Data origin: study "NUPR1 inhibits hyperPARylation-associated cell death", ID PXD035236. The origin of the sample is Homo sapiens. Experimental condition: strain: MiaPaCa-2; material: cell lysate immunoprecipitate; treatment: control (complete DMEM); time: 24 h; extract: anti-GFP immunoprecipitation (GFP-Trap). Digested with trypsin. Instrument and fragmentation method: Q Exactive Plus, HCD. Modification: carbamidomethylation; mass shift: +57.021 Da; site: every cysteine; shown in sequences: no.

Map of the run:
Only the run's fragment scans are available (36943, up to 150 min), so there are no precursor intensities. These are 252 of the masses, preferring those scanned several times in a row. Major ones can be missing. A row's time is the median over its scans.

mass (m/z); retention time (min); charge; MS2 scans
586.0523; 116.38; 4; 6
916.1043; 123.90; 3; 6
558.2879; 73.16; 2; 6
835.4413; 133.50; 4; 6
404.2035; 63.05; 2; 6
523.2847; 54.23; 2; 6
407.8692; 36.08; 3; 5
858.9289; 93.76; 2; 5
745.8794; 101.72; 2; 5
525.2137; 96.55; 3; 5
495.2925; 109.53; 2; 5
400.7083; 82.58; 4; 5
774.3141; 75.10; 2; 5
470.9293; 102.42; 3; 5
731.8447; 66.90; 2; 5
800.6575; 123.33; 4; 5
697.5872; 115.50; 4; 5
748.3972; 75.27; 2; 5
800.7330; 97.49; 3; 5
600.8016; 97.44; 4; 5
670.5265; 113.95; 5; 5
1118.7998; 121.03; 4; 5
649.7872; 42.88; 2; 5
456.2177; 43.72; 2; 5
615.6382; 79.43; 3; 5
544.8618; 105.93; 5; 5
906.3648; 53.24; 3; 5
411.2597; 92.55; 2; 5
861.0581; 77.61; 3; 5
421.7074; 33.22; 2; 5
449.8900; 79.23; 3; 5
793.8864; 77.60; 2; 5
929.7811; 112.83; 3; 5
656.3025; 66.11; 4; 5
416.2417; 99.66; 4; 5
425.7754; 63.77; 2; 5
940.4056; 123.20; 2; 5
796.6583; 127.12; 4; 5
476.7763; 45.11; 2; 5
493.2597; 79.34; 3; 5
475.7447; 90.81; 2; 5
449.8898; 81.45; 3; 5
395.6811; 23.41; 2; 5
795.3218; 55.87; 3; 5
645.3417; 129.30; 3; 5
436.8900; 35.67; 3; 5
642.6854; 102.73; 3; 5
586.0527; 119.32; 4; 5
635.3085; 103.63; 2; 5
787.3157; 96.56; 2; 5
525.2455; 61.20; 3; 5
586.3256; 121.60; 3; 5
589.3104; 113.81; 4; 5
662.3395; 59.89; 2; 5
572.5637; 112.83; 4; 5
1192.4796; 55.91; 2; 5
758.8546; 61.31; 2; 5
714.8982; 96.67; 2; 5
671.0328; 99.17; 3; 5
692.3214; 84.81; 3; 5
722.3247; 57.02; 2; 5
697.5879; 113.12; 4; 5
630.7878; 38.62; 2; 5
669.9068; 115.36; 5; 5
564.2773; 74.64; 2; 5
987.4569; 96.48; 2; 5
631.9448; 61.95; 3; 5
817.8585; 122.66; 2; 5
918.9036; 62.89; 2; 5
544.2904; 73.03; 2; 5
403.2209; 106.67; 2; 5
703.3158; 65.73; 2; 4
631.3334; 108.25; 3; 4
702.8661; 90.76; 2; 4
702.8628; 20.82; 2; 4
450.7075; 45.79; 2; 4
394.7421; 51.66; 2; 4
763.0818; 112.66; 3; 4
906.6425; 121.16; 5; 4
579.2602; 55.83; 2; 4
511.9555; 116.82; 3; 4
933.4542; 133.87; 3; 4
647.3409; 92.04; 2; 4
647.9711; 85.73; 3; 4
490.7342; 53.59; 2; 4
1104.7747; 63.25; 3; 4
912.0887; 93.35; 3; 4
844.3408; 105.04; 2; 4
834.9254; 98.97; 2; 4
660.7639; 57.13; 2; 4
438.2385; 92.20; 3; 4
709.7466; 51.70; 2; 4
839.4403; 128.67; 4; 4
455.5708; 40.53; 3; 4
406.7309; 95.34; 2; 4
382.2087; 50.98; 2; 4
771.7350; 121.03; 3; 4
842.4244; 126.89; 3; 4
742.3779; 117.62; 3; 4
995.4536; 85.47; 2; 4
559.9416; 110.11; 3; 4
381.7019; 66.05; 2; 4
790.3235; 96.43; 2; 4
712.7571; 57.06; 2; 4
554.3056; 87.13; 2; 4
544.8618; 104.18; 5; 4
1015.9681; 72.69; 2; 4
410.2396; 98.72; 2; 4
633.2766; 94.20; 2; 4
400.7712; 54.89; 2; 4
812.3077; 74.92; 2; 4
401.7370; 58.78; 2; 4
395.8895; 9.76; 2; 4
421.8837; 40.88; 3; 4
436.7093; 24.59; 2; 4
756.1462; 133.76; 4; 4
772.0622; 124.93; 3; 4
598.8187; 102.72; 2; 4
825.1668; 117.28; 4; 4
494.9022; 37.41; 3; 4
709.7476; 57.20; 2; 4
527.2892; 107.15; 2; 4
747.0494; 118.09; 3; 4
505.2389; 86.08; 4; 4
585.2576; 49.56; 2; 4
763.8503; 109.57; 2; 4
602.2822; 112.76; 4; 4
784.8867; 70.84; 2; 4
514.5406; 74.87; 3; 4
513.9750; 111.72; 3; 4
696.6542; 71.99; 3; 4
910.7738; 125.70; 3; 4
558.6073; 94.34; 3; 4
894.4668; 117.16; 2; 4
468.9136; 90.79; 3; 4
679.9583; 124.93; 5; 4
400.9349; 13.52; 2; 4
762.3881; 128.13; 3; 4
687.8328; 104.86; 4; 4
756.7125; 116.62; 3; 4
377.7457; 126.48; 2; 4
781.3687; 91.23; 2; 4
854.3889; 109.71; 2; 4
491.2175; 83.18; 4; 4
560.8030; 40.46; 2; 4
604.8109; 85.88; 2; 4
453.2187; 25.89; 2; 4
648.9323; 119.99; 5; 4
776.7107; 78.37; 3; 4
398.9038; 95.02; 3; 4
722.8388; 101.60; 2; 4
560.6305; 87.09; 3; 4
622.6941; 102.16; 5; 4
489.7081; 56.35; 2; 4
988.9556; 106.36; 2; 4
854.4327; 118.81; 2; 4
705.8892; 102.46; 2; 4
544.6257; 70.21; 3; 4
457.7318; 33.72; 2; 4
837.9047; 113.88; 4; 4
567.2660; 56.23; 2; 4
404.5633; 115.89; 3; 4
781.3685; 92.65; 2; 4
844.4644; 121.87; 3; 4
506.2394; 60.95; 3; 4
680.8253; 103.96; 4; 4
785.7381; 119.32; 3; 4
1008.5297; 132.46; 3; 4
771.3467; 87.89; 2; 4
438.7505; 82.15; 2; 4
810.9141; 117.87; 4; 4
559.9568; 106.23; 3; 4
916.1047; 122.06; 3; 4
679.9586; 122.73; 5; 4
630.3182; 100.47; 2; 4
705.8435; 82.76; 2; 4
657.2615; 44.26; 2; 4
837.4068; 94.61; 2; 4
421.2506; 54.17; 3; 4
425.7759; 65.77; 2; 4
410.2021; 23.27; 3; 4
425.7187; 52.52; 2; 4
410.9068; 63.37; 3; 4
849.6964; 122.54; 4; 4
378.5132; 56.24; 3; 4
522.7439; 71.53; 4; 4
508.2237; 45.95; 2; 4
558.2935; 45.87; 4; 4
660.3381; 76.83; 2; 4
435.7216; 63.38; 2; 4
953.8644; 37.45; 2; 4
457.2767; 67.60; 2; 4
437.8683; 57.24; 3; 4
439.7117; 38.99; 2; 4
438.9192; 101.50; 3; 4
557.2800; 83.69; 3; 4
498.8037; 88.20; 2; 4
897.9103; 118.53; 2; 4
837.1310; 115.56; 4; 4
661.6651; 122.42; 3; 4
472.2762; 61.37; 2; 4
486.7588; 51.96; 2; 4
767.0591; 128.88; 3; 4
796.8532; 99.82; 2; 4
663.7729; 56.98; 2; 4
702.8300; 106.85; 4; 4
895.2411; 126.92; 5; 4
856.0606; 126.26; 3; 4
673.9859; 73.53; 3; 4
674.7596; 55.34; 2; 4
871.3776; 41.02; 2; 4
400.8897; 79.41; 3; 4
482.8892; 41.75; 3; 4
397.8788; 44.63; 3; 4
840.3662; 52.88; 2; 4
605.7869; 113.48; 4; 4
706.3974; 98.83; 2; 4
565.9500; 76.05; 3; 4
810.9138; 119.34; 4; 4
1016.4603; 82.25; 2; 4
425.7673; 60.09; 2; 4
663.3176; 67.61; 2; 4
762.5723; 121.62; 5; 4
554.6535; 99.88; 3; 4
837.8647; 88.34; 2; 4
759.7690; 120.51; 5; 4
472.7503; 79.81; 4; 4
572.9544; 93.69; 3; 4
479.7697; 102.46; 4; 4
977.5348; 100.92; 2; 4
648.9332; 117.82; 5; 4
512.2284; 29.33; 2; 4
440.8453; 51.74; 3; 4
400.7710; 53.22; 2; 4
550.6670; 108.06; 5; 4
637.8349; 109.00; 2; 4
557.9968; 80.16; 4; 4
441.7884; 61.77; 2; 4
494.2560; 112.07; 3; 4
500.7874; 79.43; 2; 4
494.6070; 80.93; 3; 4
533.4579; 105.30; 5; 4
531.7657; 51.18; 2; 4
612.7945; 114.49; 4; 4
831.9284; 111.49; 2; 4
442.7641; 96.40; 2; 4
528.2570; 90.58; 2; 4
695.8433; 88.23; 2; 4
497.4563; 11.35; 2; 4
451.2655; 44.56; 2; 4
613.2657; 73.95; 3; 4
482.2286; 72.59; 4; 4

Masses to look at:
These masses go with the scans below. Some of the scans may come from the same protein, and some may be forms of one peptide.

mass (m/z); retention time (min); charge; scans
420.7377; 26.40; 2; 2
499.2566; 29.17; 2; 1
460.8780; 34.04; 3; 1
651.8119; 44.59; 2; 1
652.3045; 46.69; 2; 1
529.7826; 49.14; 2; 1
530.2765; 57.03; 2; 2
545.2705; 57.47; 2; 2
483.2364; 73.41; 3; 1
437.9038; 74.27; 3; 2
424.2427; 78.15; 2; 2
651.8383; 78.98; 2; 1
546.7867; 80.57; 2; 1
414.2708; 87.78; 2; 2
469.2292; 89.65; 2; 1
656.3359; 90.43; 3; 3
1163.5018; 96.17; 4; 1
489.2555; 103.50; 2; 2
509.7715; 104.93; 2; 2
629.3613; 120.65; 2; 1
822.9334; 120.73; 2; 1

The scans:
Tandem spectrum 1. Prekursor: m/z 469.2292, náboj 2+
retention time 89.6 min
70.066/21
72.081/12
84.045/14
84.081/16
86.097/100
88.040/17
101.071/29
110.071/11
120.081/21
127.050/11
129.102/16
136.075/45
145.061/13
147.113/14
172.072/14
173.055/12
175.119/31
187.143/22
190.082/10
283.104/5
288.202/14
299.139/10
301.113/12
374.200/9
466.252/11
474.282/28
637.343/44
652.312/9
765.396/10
Putative peptide: DGQYWIR
Reliability: very strong
Other candidates: none close
Protein: Malonate--CoA ligase ACSF3, mitochondrial (ACSF3, Q4G176)
Fragment annotation: 84.05 -> Q-NH3 immonium | 86.10 -> L/I immonium | 88.04 -> a1 | 101.07 -> Q immonium | 136.08 -> Y immonium | 145.06 -> a2 | 173.06 -> b2 | 175.12 -> y1 | 283.10 -> b3-H2O | 288.20 -> y2 | 301.11 -> b3 | 474.28 -> y3 | 637.34 -> y4 | 765.40 -> y5

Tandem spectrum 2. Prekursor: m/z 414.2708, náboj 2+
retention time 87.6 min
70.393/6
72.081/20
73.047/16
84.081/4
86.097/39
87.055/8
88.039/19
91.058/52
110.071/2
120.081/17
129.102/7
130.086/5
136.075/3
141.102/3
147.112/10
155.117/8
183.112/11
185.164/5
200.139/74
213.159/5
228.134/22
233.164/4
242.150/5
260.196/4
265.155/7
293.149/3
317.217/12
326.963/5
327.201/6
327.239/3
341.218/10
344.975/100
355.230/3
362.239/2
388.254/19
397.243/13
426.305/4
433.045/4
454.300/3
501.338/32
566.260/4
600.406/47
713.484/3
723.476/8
Putative peptide: NLVLAGIK
Reliability: very strong
Other candidates: none close
Protein: Ubiquitin-like modifier-activating enzyme 6 (UBA6, A0AVT1)
Fragment annotation: 72.08 -> V immonium | 84.08 -> K-NH3 immonium | 86.10 -> L/I immonium | 87.06 -> a1 | 129.10 -> y1-H2O | 130.09 -> y1-NH3 | 147.11 -> y1 | 185.16 -> int(LV-CO) | 200.14 -> a2 | 213.16 -> int(LV) | 228.13 -> b2 | 242.15 -> int(LAG) | 260.20 -> y2 | 317.22 -> y3 | 327.20 -> b3 | 341.22 -> int(VLAG) | 355.23 -> int(LAGI) | 388.25 -> y4 | 501.34 -> y5 | 600.41 -> y6 | 713.48 -> y7

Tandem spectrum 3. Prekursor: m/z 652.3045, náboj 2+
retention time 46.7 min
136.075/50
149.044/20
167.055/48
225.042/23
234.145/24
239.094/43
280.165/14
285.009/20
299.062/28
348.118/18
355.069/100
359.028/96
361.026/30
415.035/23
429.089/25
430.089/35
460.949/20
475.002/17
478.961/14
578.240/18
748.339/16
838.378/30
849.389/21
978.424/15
Putative peptide: EPVETAVDNN(+0.98)SK
Reliability: weak
Other candidates: EPVETAVDN(+0.98)NSK - very weak
Positional isomers that this scan does not fully resolve.
Protein: Anamorsin (CIAPIN1, Q6FI81)
Fragment annotation (first sequence): 234.15 -> y2 | 578.24 -> y5 | 748.34 -> y7 | 849.39 -> y8 | 978.42 -> y9

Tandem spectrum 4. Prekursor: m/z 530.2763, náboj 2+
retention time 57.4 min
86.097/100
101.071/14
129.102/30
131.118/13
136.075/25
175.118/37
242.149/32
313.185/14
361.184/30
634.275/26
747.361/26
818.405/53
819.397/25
Putative peptide: LQALTGN(+0.98)EGR
Reliability: strong
Other candidates: none close
Protein: Anamorsin (CIAPIN1, Q6FI81)
Fragment annotation: 86.10 -> L/I immonium | 101.07 -> Q immonium | 175.12 -> y1 | 242.15 -> b2 | 313.19 -> b3 | 361.18 -> y3 | 634.28 -> y6 | 747.36 -> y7 | 818.41 -> y8

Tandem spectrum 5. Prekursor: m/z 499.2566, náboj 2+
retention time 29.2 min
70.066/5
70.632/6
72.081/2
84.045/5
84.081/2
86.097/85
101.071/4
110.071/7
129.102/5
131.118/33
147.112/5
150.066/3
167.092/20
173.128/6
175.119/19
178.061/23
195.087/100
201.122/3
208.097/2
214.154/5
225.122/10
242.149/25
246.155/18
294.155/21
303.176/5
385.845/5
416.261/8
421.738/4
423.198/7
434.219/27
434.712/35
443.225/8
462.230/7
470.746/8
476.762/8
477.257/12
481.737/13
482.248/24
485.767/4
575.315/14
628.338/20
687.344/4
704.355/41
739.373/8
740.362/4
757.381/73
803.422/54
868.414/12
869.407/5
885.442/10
Putative peptide: GHVELSEAR
Reliability: very strong
Other candidates: none close
Protein: Zinc finger CCCH-type antiviral protein 1-like (ZC3HAV1L, Q96H79)
Fragment annotation: 72.08 -> V immonium | 84.05 -> E-H2O immonium | 86.10 -> L/I immonium | 110.07 -> H immonium | 167.09 -> a2 | 173.13 -> int(LS-CO) | 175.12 -> y1 | 195.09 -> b2 | 201.12 -> int(LS) | 246.16 -> y2 | 294.16 -> b3 | 423.20 -> b4 | 462.23 -> y4 | 470.75 -> y8(2+) | 575.32 -> y5 | 704.36 -> y6 | 803.42 -> y7

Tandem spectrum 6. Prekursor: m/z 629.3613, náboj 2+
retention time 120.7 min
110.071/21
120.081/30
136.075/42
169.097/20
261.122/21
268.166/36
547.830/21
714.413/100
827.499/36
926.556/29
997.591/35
Putative peptide: YPAVLPEITVR
Reliability: very strong
Other candidates: none close
Protein: RWD domain-containing protein 2B (RWDD2B, P57060)
Fragment annotation: 136.08 -> Y immonium | 169.10 -> int(PA) | 261.12 -> b2 | 268.17 -> int(PAV) | 547.83 -> y10(2+) | 714.41 -> y6 | 827.50 -> y7 | 926.56 -> y8 | 997.59 -> y9

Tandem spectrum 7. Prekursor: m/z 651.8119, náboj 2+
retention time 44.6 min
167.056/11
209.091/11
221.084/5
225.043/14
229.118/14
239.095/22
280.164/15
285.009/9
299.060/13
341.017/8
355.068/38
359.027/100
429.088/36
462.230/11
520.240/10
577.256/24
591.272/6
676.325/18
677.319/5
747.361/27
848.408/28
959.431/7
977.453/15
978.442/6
Putative peptide: EPVETAVDNNSK
Reliability: very strong
Other candidates: none close
Protein: Anamorsin (CIAPIN1, Q6FI81)
Fragment annotation: 209.09 -> b2-H2O | 462.23 -> y4 | 577.26 -> y5 | 676.33 -> y6 | 747.36 -> y7 | 848.41 -> y8 | 977.45 -> y9

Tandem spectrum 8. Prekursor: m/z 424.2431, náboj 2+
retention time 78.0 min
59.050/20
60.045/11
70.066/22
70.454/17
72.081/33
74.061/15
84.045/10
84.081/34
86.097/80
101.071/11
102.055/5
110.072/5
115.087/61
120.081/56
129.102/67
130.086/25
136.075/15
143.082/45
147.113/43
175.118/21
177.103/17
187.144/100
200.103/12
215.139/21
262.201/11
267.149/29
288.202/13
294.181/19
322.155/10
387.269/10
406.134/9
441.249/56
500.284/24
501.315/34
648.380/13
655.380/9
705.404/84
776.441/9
Putative peptide: AAGFNVLR
Reliability: very strong
Other candidates: none close
Protein: Heat shock 70 kDa protein 14 (HSPA14, Q0VDF9)
Fragment annotation: 72.08 -> V immonium | 86.10 -> L/I immonium | 115.09 -> a2 | 120.08 -> F immonium | 143.08 -> b2 | 175.12 -> y1 | 200.10 -> b3 | 288.20 -> y2 | 387.27 -> y3 | 501.32 -> y4 | 648.38 -> y5 | 705.40 -> y6 | 776.44 -> y7

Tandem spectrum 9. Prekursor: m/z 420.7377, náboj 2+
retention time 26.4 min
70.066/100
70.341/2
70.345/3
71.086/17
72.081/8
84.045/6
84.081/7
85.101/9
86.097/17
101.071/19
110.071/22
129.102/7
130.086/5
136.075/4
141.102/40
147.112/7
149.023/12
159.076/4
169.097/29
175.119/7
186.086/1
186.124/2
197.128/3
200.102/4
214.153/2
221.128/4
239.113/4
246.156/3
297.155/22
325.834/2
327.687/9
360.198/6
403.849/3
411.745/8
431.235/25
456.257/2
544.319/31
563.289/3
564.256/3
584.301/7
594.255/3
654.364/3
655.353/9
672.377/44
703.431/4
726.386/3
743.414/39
Putative peptide: PAQLANAR
Reliability: very strong
Other candidates: none close
Protein: LIM domain and actin-binding protein 1 (LIMA1, Q9UHB6)
Fragment annotation: 70.07 -> P immonium | 84.05 -> Q-NH3 immonium | 86.10 -> L/I immonium | 101.07 -> Q immonium | 141.10 -> a2 | 169.10 -> b2 | 175.12 -> y1 | 186.09 -> int(AN) | 200.10 -> int(AQ) | 246.16 -> y2 | 297.16 -> b3 | 360.20 -> y3 | 431.24 -> y4 | 544.32 -> y5 | 655.35 -> y6-NH3 | 672.38 -> y6 | 726.39 -> y7-NH3 | 743.41 -> y7

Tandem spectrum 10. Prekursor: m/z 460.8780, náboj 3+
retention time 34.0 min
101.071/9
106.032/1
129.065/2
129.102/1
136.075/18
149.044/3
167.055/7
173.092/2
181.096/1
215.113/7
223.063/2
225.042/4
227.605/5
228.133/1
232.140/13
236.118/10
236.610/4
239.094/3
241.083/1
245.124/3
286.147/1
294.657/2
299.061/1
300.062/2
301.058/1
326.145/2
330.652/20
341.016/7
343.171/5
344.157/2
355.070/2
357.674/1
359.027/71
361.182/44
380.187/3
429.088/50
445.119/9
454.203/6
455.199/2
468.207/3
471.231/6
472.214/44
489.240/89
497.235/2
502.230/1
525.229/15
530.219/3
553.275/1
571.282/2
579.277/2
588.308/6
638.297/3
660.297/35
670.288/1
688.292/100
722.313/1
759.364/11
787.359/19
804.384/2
Putative peptide: DCQELFVQGER
Reliability: moderate
Other candidates: none close
Fragment annotation: 101.07 -> Q immonium | 181.10 -> y3(2+) | 236.12 -> y4-H2O(2+) | 236.61 -> y4-NH3(2+) | 245.12 -> y4(2+) | 286.15 -> y2-H2O | 294.66 -> y5(2+) | 343.17 -> y3-H2O | 344.16 -> y3-NH3 | 361.18 -> y3 | 455.20 -> precursor-NH3(3+) | 471.23 -> y4-H2O | 472.21 -> y4-NH3 | 489.24 -> y4 | 571.28 -> y5-NH3 | 588.31 -> y5

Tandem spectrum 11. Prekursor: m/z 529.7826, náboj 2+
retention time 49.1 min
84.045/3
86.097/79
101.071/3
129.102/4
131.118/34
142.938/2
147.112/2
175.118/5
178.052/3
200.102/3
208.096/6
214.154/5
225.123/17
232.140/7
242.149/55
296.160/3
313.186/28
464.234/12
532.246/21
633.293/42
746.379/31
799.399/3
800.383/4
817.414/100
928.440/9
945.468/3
Relative to scan 4, this peptide measures about 0.99 Da lighter. Recurring here: that scan's b2, b3 and y1. Shifted by that mass: scan 4's y6 to 633.29, y7 to 746.38, y8 to 817.41.
Putative peptide: LQALTGNEGR
Reliability: very strong
Other candidates: none close
Protein: Anamorsin (CIAPIN1, Q6FI81)
Fragment annotation: 84.05 -> E-H2O immonium | 86.10 -> L/I immonium | 101.07 -> Q immonium | 175.12 -> y1 | 200.10 -> int(QA) | 214.15 -> a2 | 225.12 -> b2-NH3 | 232.14 -> y2 | 242.15 -> b2 | 296.16 -> b3-NH3 | 313.19 -> b3 | 464.23 -> y9-H2O(2+) | 532.25 -> y5 | 633.29 -> y6 | 746.38 -> y7 | 799.40 -> y8-H2O | 800.38 -> y8-NH3 | 817.41 -> y8 | 928.44 -> y9-NH3 | 945.47 -> y9

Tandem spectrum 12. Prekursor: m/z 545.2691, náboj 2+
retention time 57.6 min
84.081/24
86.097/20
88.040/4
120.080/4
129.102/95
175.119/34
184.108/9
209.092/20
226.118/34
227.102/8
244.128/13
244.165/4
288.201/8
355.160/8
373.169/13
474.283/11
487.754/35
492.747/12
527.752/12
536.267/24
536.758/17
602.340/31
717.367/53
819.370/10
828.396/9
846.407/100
Putative peptide: DKEDQWIR
Reliability: very strong
Other candidates: none close
Protein: Acireductone dioxygenase (ADI1, Q9BV57)
Fragment annotation: 84.08 -> K-NH3 immonium | 86.10 -> L/I immonium | 88.04 -> a1 | 175.12 -> y1 | 226.12 -> b2-H2O | 227.10 -> b2-NH3 | 244.13 -> b2 | 288.20 -> y2 | 355.16 -> b3-H2O | 373.17 -> b3 | 474.28 -> y3 | 487.75 -> y7(2+) | 536.27 -> precursor-H2O(2+) | 536.76 -> precursor-NH3(2+) | 602.34 -> y4 | 717.37 -> y5 | 828.40 -> y6-H2O | 846.41 -> y6

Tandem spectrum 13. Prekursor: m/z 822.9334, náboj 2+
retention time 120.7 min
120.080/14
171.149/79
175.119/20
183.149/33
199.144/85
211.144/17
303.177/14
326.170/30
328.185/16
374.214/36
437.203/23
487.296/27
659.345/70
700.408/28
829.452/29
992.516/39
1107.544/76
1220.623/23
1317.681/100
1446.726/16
Putative peptide: VVEPLDYENVIAQR
Reliability: very strong
Other candidates: none close
Protein: Dedicator of cytokinesis protein 11 (DOCK11, Q5JSL3)
Fragment annotation: 171.15 -> a2 | 175.12 -> y1 | 183.15 -> int(PL-CO) | 199.14 -> b2 | 211.14 -> int(PL) | 303.18 -> y2 | 326.17 -> int(VEP) | 328.19 -> b3 | 374.21 -> y3 | 487.30 -> y4 | 659.35 -> y11(2+) | 700.41 -> y6 | 829.45 -> y7 | 992.52 -> y8 | 1107.54 -> y9 | 1220.62 -> y10 | 1317.68 -> y11 | 1446.73 -> y12

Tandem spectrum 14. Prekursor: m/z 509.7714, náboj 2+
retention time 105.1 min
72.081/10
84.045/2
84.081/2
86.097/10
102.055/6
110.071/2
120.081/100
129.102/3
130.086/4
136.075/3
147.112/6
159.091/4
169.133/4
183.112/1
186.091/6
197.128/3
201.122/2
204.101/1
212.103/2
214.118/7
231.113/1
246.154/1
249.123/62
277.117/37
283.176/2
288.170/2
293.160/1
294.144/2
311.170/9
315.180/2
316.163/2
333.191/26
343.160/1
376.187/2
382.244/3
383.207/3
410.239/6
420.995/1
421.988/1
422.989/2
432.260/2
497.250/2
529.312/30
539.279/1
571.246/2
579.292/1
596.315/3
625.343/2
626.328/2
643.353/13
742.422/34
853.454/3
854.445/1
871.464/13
Putative peptide: FEVNPVWK
Reliability: very strong
Other candidates: none close
Protein: CTP synthase 1 (CTPS1, P17812)
Fragment annotation: 72.08 -> V immonium | 84.05 -> E-H2O immonium | 84.08 -> K-NH3 immonium | 102.06 -> E immonium | 120.08 -> F immonium | 129.10 -> y1-H2O | 130.09 -> y1-NH3 | 147.11 -> y1 | 159.09 -> W immonium | 169.13 -> int(PV-CO) | 197.13 -> int(PV) | 212.10 -> int(NP) | 214.12 -> int(VN) | 249.12 -> a2 | 277.12 -> b2 | 311.17 -> int(VNP) | 315.18 -> y2-H2O | 316.16 -> y2-NH3 | 333.19 -> y2 | 343.16 -> int(EVN) | 376.19 -> b3 | 383.21 -> int(PVW) | 410.24 -> int(VNPV) | 432.26 -> y3 | 497.25 -> int(NPVW) | 529.31 -> y4 | 626.33 -> y5-NH3 | 643.35 -> y5 | 742.42 -> y6 | 853.45 -> y7-H2O | 854.45 -> y7-NH3 | 871.46 -> y7

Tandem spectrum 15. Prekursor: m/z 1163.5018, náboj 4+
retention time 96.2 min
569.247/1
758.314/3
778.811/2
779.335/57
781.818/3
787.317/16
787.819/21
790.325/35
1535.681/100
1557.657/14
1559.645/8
Putative peptide: no confident match

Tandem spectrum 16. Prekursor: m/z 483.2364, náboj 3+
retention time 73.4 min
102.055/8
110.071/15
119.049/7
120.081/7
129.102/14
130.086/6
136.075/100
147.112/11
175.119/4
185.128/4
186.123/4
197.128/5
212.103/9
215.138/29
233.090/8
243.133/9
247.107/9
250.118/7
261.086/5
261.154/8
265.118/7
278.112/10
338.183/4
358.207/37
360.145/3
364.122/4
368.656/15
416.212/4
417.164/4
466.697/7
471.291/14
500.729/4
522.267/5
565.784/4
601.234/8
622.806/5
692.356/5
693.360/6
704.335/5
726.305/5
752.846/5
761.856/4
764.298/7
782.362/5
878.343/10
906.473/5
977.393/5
Putative peptide: GGAHDYYNVLPNK
Reliability: very strong
Other candidates: none close
Protein: Xaa-Arg dipeptidase (PM20D2, Q8IYS1)
Fragment annotation: 110.07 -> H immonium | 129.10 -> y1-H2O | 130.09 -> y1-NH3 | 136.08 -> Y immonium | 147.11 -> y1 | 212.10 -> int(PN) | 250.12 -> int(YN-CO) | 261.15 -> y2 | 278.11 -> int(YN) | 358.21 -> y3 | 471.29 -> y4 | 601.23 -> b6 | 622.81 -> y10-H2O(2+) | 764.30 -> b7 | 878.34 -> b8

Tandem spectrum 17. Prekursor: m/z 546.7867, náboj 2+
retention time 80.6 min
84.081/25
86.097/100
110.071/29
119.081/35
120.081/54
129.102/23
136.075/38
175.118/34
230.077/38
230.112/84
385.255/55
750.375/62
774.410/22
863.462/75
Putative peptide: TQIYSDPLR
Reliability: very strong
Other candidates: none close
Protein: Dedicator of cytokinesis protein 11 (DOCK11, Q5JSL3)
Fragment annotation: 86.10 -> L/I immonium | 136.08 -> Y immonium | 175.12 -> y1 | 230.11 -> b2 | 385.26 -> y3 | 750.38 -> y6 | 863.46 -> y7

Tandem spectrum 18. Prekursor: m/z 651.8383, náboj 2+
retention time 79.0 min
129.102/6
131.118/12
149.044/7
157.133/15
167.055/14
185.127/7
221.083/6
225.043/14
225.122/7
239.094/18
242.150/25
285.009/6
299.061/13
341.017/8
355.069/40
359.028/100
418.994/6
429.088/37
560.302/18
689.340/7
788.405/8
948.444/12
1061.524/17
Putative peptide: LQICVEPTSQK
Reliability: very strong
Other candidates: none close
Protein: Mucosa-associated lymphoid tissue lymphoma translocation protein 1 (MALT1, Q9UDY8)
Fragment annotation: 129.10 -> y1-H2O | 225.12 -> b2-NH3 | 242.15 -> b2 | 560.30 -> y5 | 689.34 -> y6 | 788.41 -> y7 | 948.44 -> y8 | 1061.52 -> y9

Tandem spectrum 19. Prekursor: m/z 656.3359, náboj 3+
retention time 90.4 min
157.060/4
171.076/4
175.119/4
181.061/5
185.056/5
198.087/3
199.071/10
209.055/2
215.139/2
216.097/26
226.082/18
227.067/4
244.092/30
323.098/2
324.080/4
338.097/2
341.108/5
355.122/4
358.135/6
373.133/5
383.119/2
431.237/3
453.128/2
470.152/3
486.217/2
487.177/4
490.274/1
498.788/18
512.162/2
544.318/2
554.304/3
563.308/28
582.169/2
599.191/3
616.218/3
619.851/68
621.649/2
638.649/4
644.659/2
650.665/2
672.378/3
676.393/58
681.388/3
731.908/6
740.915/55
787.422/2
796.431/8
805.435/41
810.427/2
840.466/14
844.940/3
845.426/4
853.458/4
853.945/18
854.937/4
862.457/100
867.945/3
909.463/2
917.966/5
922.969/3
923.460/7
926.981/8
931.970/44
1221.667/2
Compared with scan 9, this peptide measures about 1126.53 Da heavier. Shared peaks include scan 9's y1, y4, y5 and y6.
Putative peptide: NENEEILERPAQLANAR
Reliability: very strong
Other candidates: none close
Protein: LIM domain and actin-binding protein 1 (LIMA1, Q9UHB6)
Fragment annotation: 175.12 -> y1 | 216.10 -> a2 | 226.08 -> b2-H2O | 227.07 -> b2-NH3 | 244.09 -> b2 | 341.11 -> b3-NH3 | 355.12 -> int(ENE-H2O) | 358.14 -> b3 | 373.13 -> int(ENE) | 431.24 -> y4 | 470.15 -> b4-NH3 | 486.22 -> int(NEEI) | 487.18 -> b4 | 490.27 -> y9-NH3(2+) | 498.79 -> y9(2+) | 544.32 -> y5 | 554.30 -> y10-H2O(2+) | 563.31 -> y10(2+) | 599.19 -> b5-NH3 | 616.22 -> b5 | 619.85 -> y11(2+) | 650.67 -> precursor-NH3(3+) | 672.38 -> y6 | 676.39 -> y12(2+) | 731.91 -> y13-H2O(2+) | 740.92 -> y13(2+) | 796.43 -> y14-H2O(2+) | 805.44 -> y14(2+) | 840.47 -> y8 | 853.46 -> y15-H2O(2+) | 853.95 -> y15-NH3(2+) | 862.46 -> y15(2+) | 917.97 -> y16-H2O(2+) | 926.98 -> y16(2+) | 1221.67 -> y11-NH3

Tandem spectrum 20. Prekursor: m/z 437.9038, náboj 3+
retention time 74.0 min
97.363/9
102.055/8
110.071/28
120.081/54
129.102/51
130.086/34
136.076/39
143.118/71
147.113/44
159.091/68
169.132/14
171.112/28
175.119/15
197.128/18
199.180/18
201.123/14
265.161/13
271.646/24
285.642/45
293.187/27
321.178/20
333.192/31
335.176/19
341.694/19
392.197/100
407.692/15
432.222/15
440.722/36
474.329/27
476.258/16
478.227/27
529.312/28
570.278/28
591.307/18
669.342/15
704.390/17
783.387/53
Relative to scan 14, the neutral mass is about 293.16 Da heavier. The peaks in common include that scan's y1, y2 and y4. Shifted by that mass: scan 14's b2 to 570.28 (b4 here), b3 to 669.34 (b5 here).
Putative peptide: HRFEVNPVWK
Reliability: very strong
Other candidates: none close
Protein: CTP synthase 1 (CTPS1, P17812)
Fragment annotation: 102.06 -> E immonium | 110.07 -> H immonium | 120.08 -> F immonium | 129.10 -> y1-H2O | 130.09 -> y1-NH3 | 147.11 -> y1 | 159.09 -> W immonium | 169.13 -> int(PV-CO) | 197.13 -> int(PV) | 265.16 -> y4(2+) | 285.64 -> b4(2+) | 333.19 -> y2 | 335.18 -> b5(2+) | 392.20 -> b6(2+) | 432.22 -> precursor-NH3(3+) | 440.72 -> b7(2+) | 529.31 -> y4 | 570.28 -> b4 | 669.34 -> b5 | 783.39 -> b6

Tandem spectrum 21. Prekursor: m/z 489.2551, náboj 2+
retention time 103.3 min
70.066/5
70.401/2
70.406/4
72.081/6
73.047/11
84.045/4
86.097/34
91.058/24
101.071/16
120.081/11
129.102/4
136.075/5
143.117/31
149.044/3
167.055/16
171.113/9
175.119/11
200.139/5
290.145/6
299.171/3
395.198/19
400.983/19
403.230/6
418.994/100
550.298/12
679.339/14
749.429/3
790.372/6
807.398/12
Putative peptide: GLQEFLDR
Reliability: very strong
Other candidates: none close
Protein: Nuclear pore complex protein Nup155 (NUP155, O75694)
Fragment annotation: 84.05 -> E-H2O immonium | 86.10 -> L/I immonium | 101.07 -> Q immonium | 120.08 -> F immonium | 143.12 -> a2 | 171.11 -> b2 | 175.12 -> y1 | 290.15 -> y2 | 299.17 -> b3 | 395.20 -> y6-H2O(2+) | 403.23 -> y3 | 550.30 -> y4 | 679.34 -> y5 | 790.37 -> y6-NH3 | 807.40 -> y6

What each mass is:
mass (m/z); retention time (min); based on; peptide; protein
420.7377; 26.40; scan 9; PAQLANAR; LIMA1
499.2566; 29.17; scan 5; GHVELSEAR; ZC3HAV1L
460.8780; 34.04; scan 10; DCQELFVQGER (uncertain); -
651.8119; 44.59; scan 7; EPVETAVDNNSK; CIAPIN1
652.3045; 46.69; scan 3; EPVETAVDNN(+0.98)SK (site uncertain); CIAPIN1
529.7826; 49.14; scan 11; LQALTGNEGR; CIAPIN1
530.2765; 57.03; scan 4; LQALTGN(+0.98)EGR; CIAPIN1
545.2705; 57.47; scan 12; DKEDQWIR; ADI1
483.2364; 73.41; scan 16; GGAHDYYNVLPNK; PM20D2
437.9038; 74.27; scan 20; HRFEVNPVWK; CTPS1
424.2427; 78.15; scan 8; AAGFNVLR; HSPA14
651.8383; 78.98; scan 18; LQICVEPTSQK; MALT1
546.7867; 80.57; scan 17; TQIYSDPLR; DOCK11
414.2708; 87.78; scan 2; NLVLAGIK; UBA6
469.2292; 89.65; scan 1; DGQYWIR; ACSF3
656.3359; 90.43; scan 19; NENEEILERPAQLANAR; LIMA1
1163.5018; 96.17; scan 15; unassigned; -
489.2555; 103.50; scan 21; GLQEFLDR; NUP155
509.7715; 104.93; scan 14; FEVNPVWK; CTPS1
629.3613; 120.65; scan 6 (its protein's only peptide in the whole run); YPAVLPEITVR; RWDD2B (rests on one peptide)
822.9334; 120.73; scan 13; VVEPLDYENVIAQR; DOCK11

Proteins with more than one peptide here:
- Scans 3, 4, 7 and 11: 2 peptides of Anamorsin (CIAPIN1, Q6FI81). These scans cover residues 32-41 and 97-108 of its 312 residues.
- Scans 9 and 19: 2 peptides of LIM domain and actin-binding protein 1 (LIMA1, Q9UHB6). These scans cover residues 469-485 of its 759 residues.
- Scans 13 and 17: 2 peptides of Dedicator of cytokinesis protein 11 (DOCK11, Q5JSL3). These scans cover residues 39-52 and 54-62 of its 2073 residues.
- Scans 14 and 20: 2 peptides of CTP synthase 1 (CTPS1, P17812). These scans cover residues 480-489 of its 591 residues.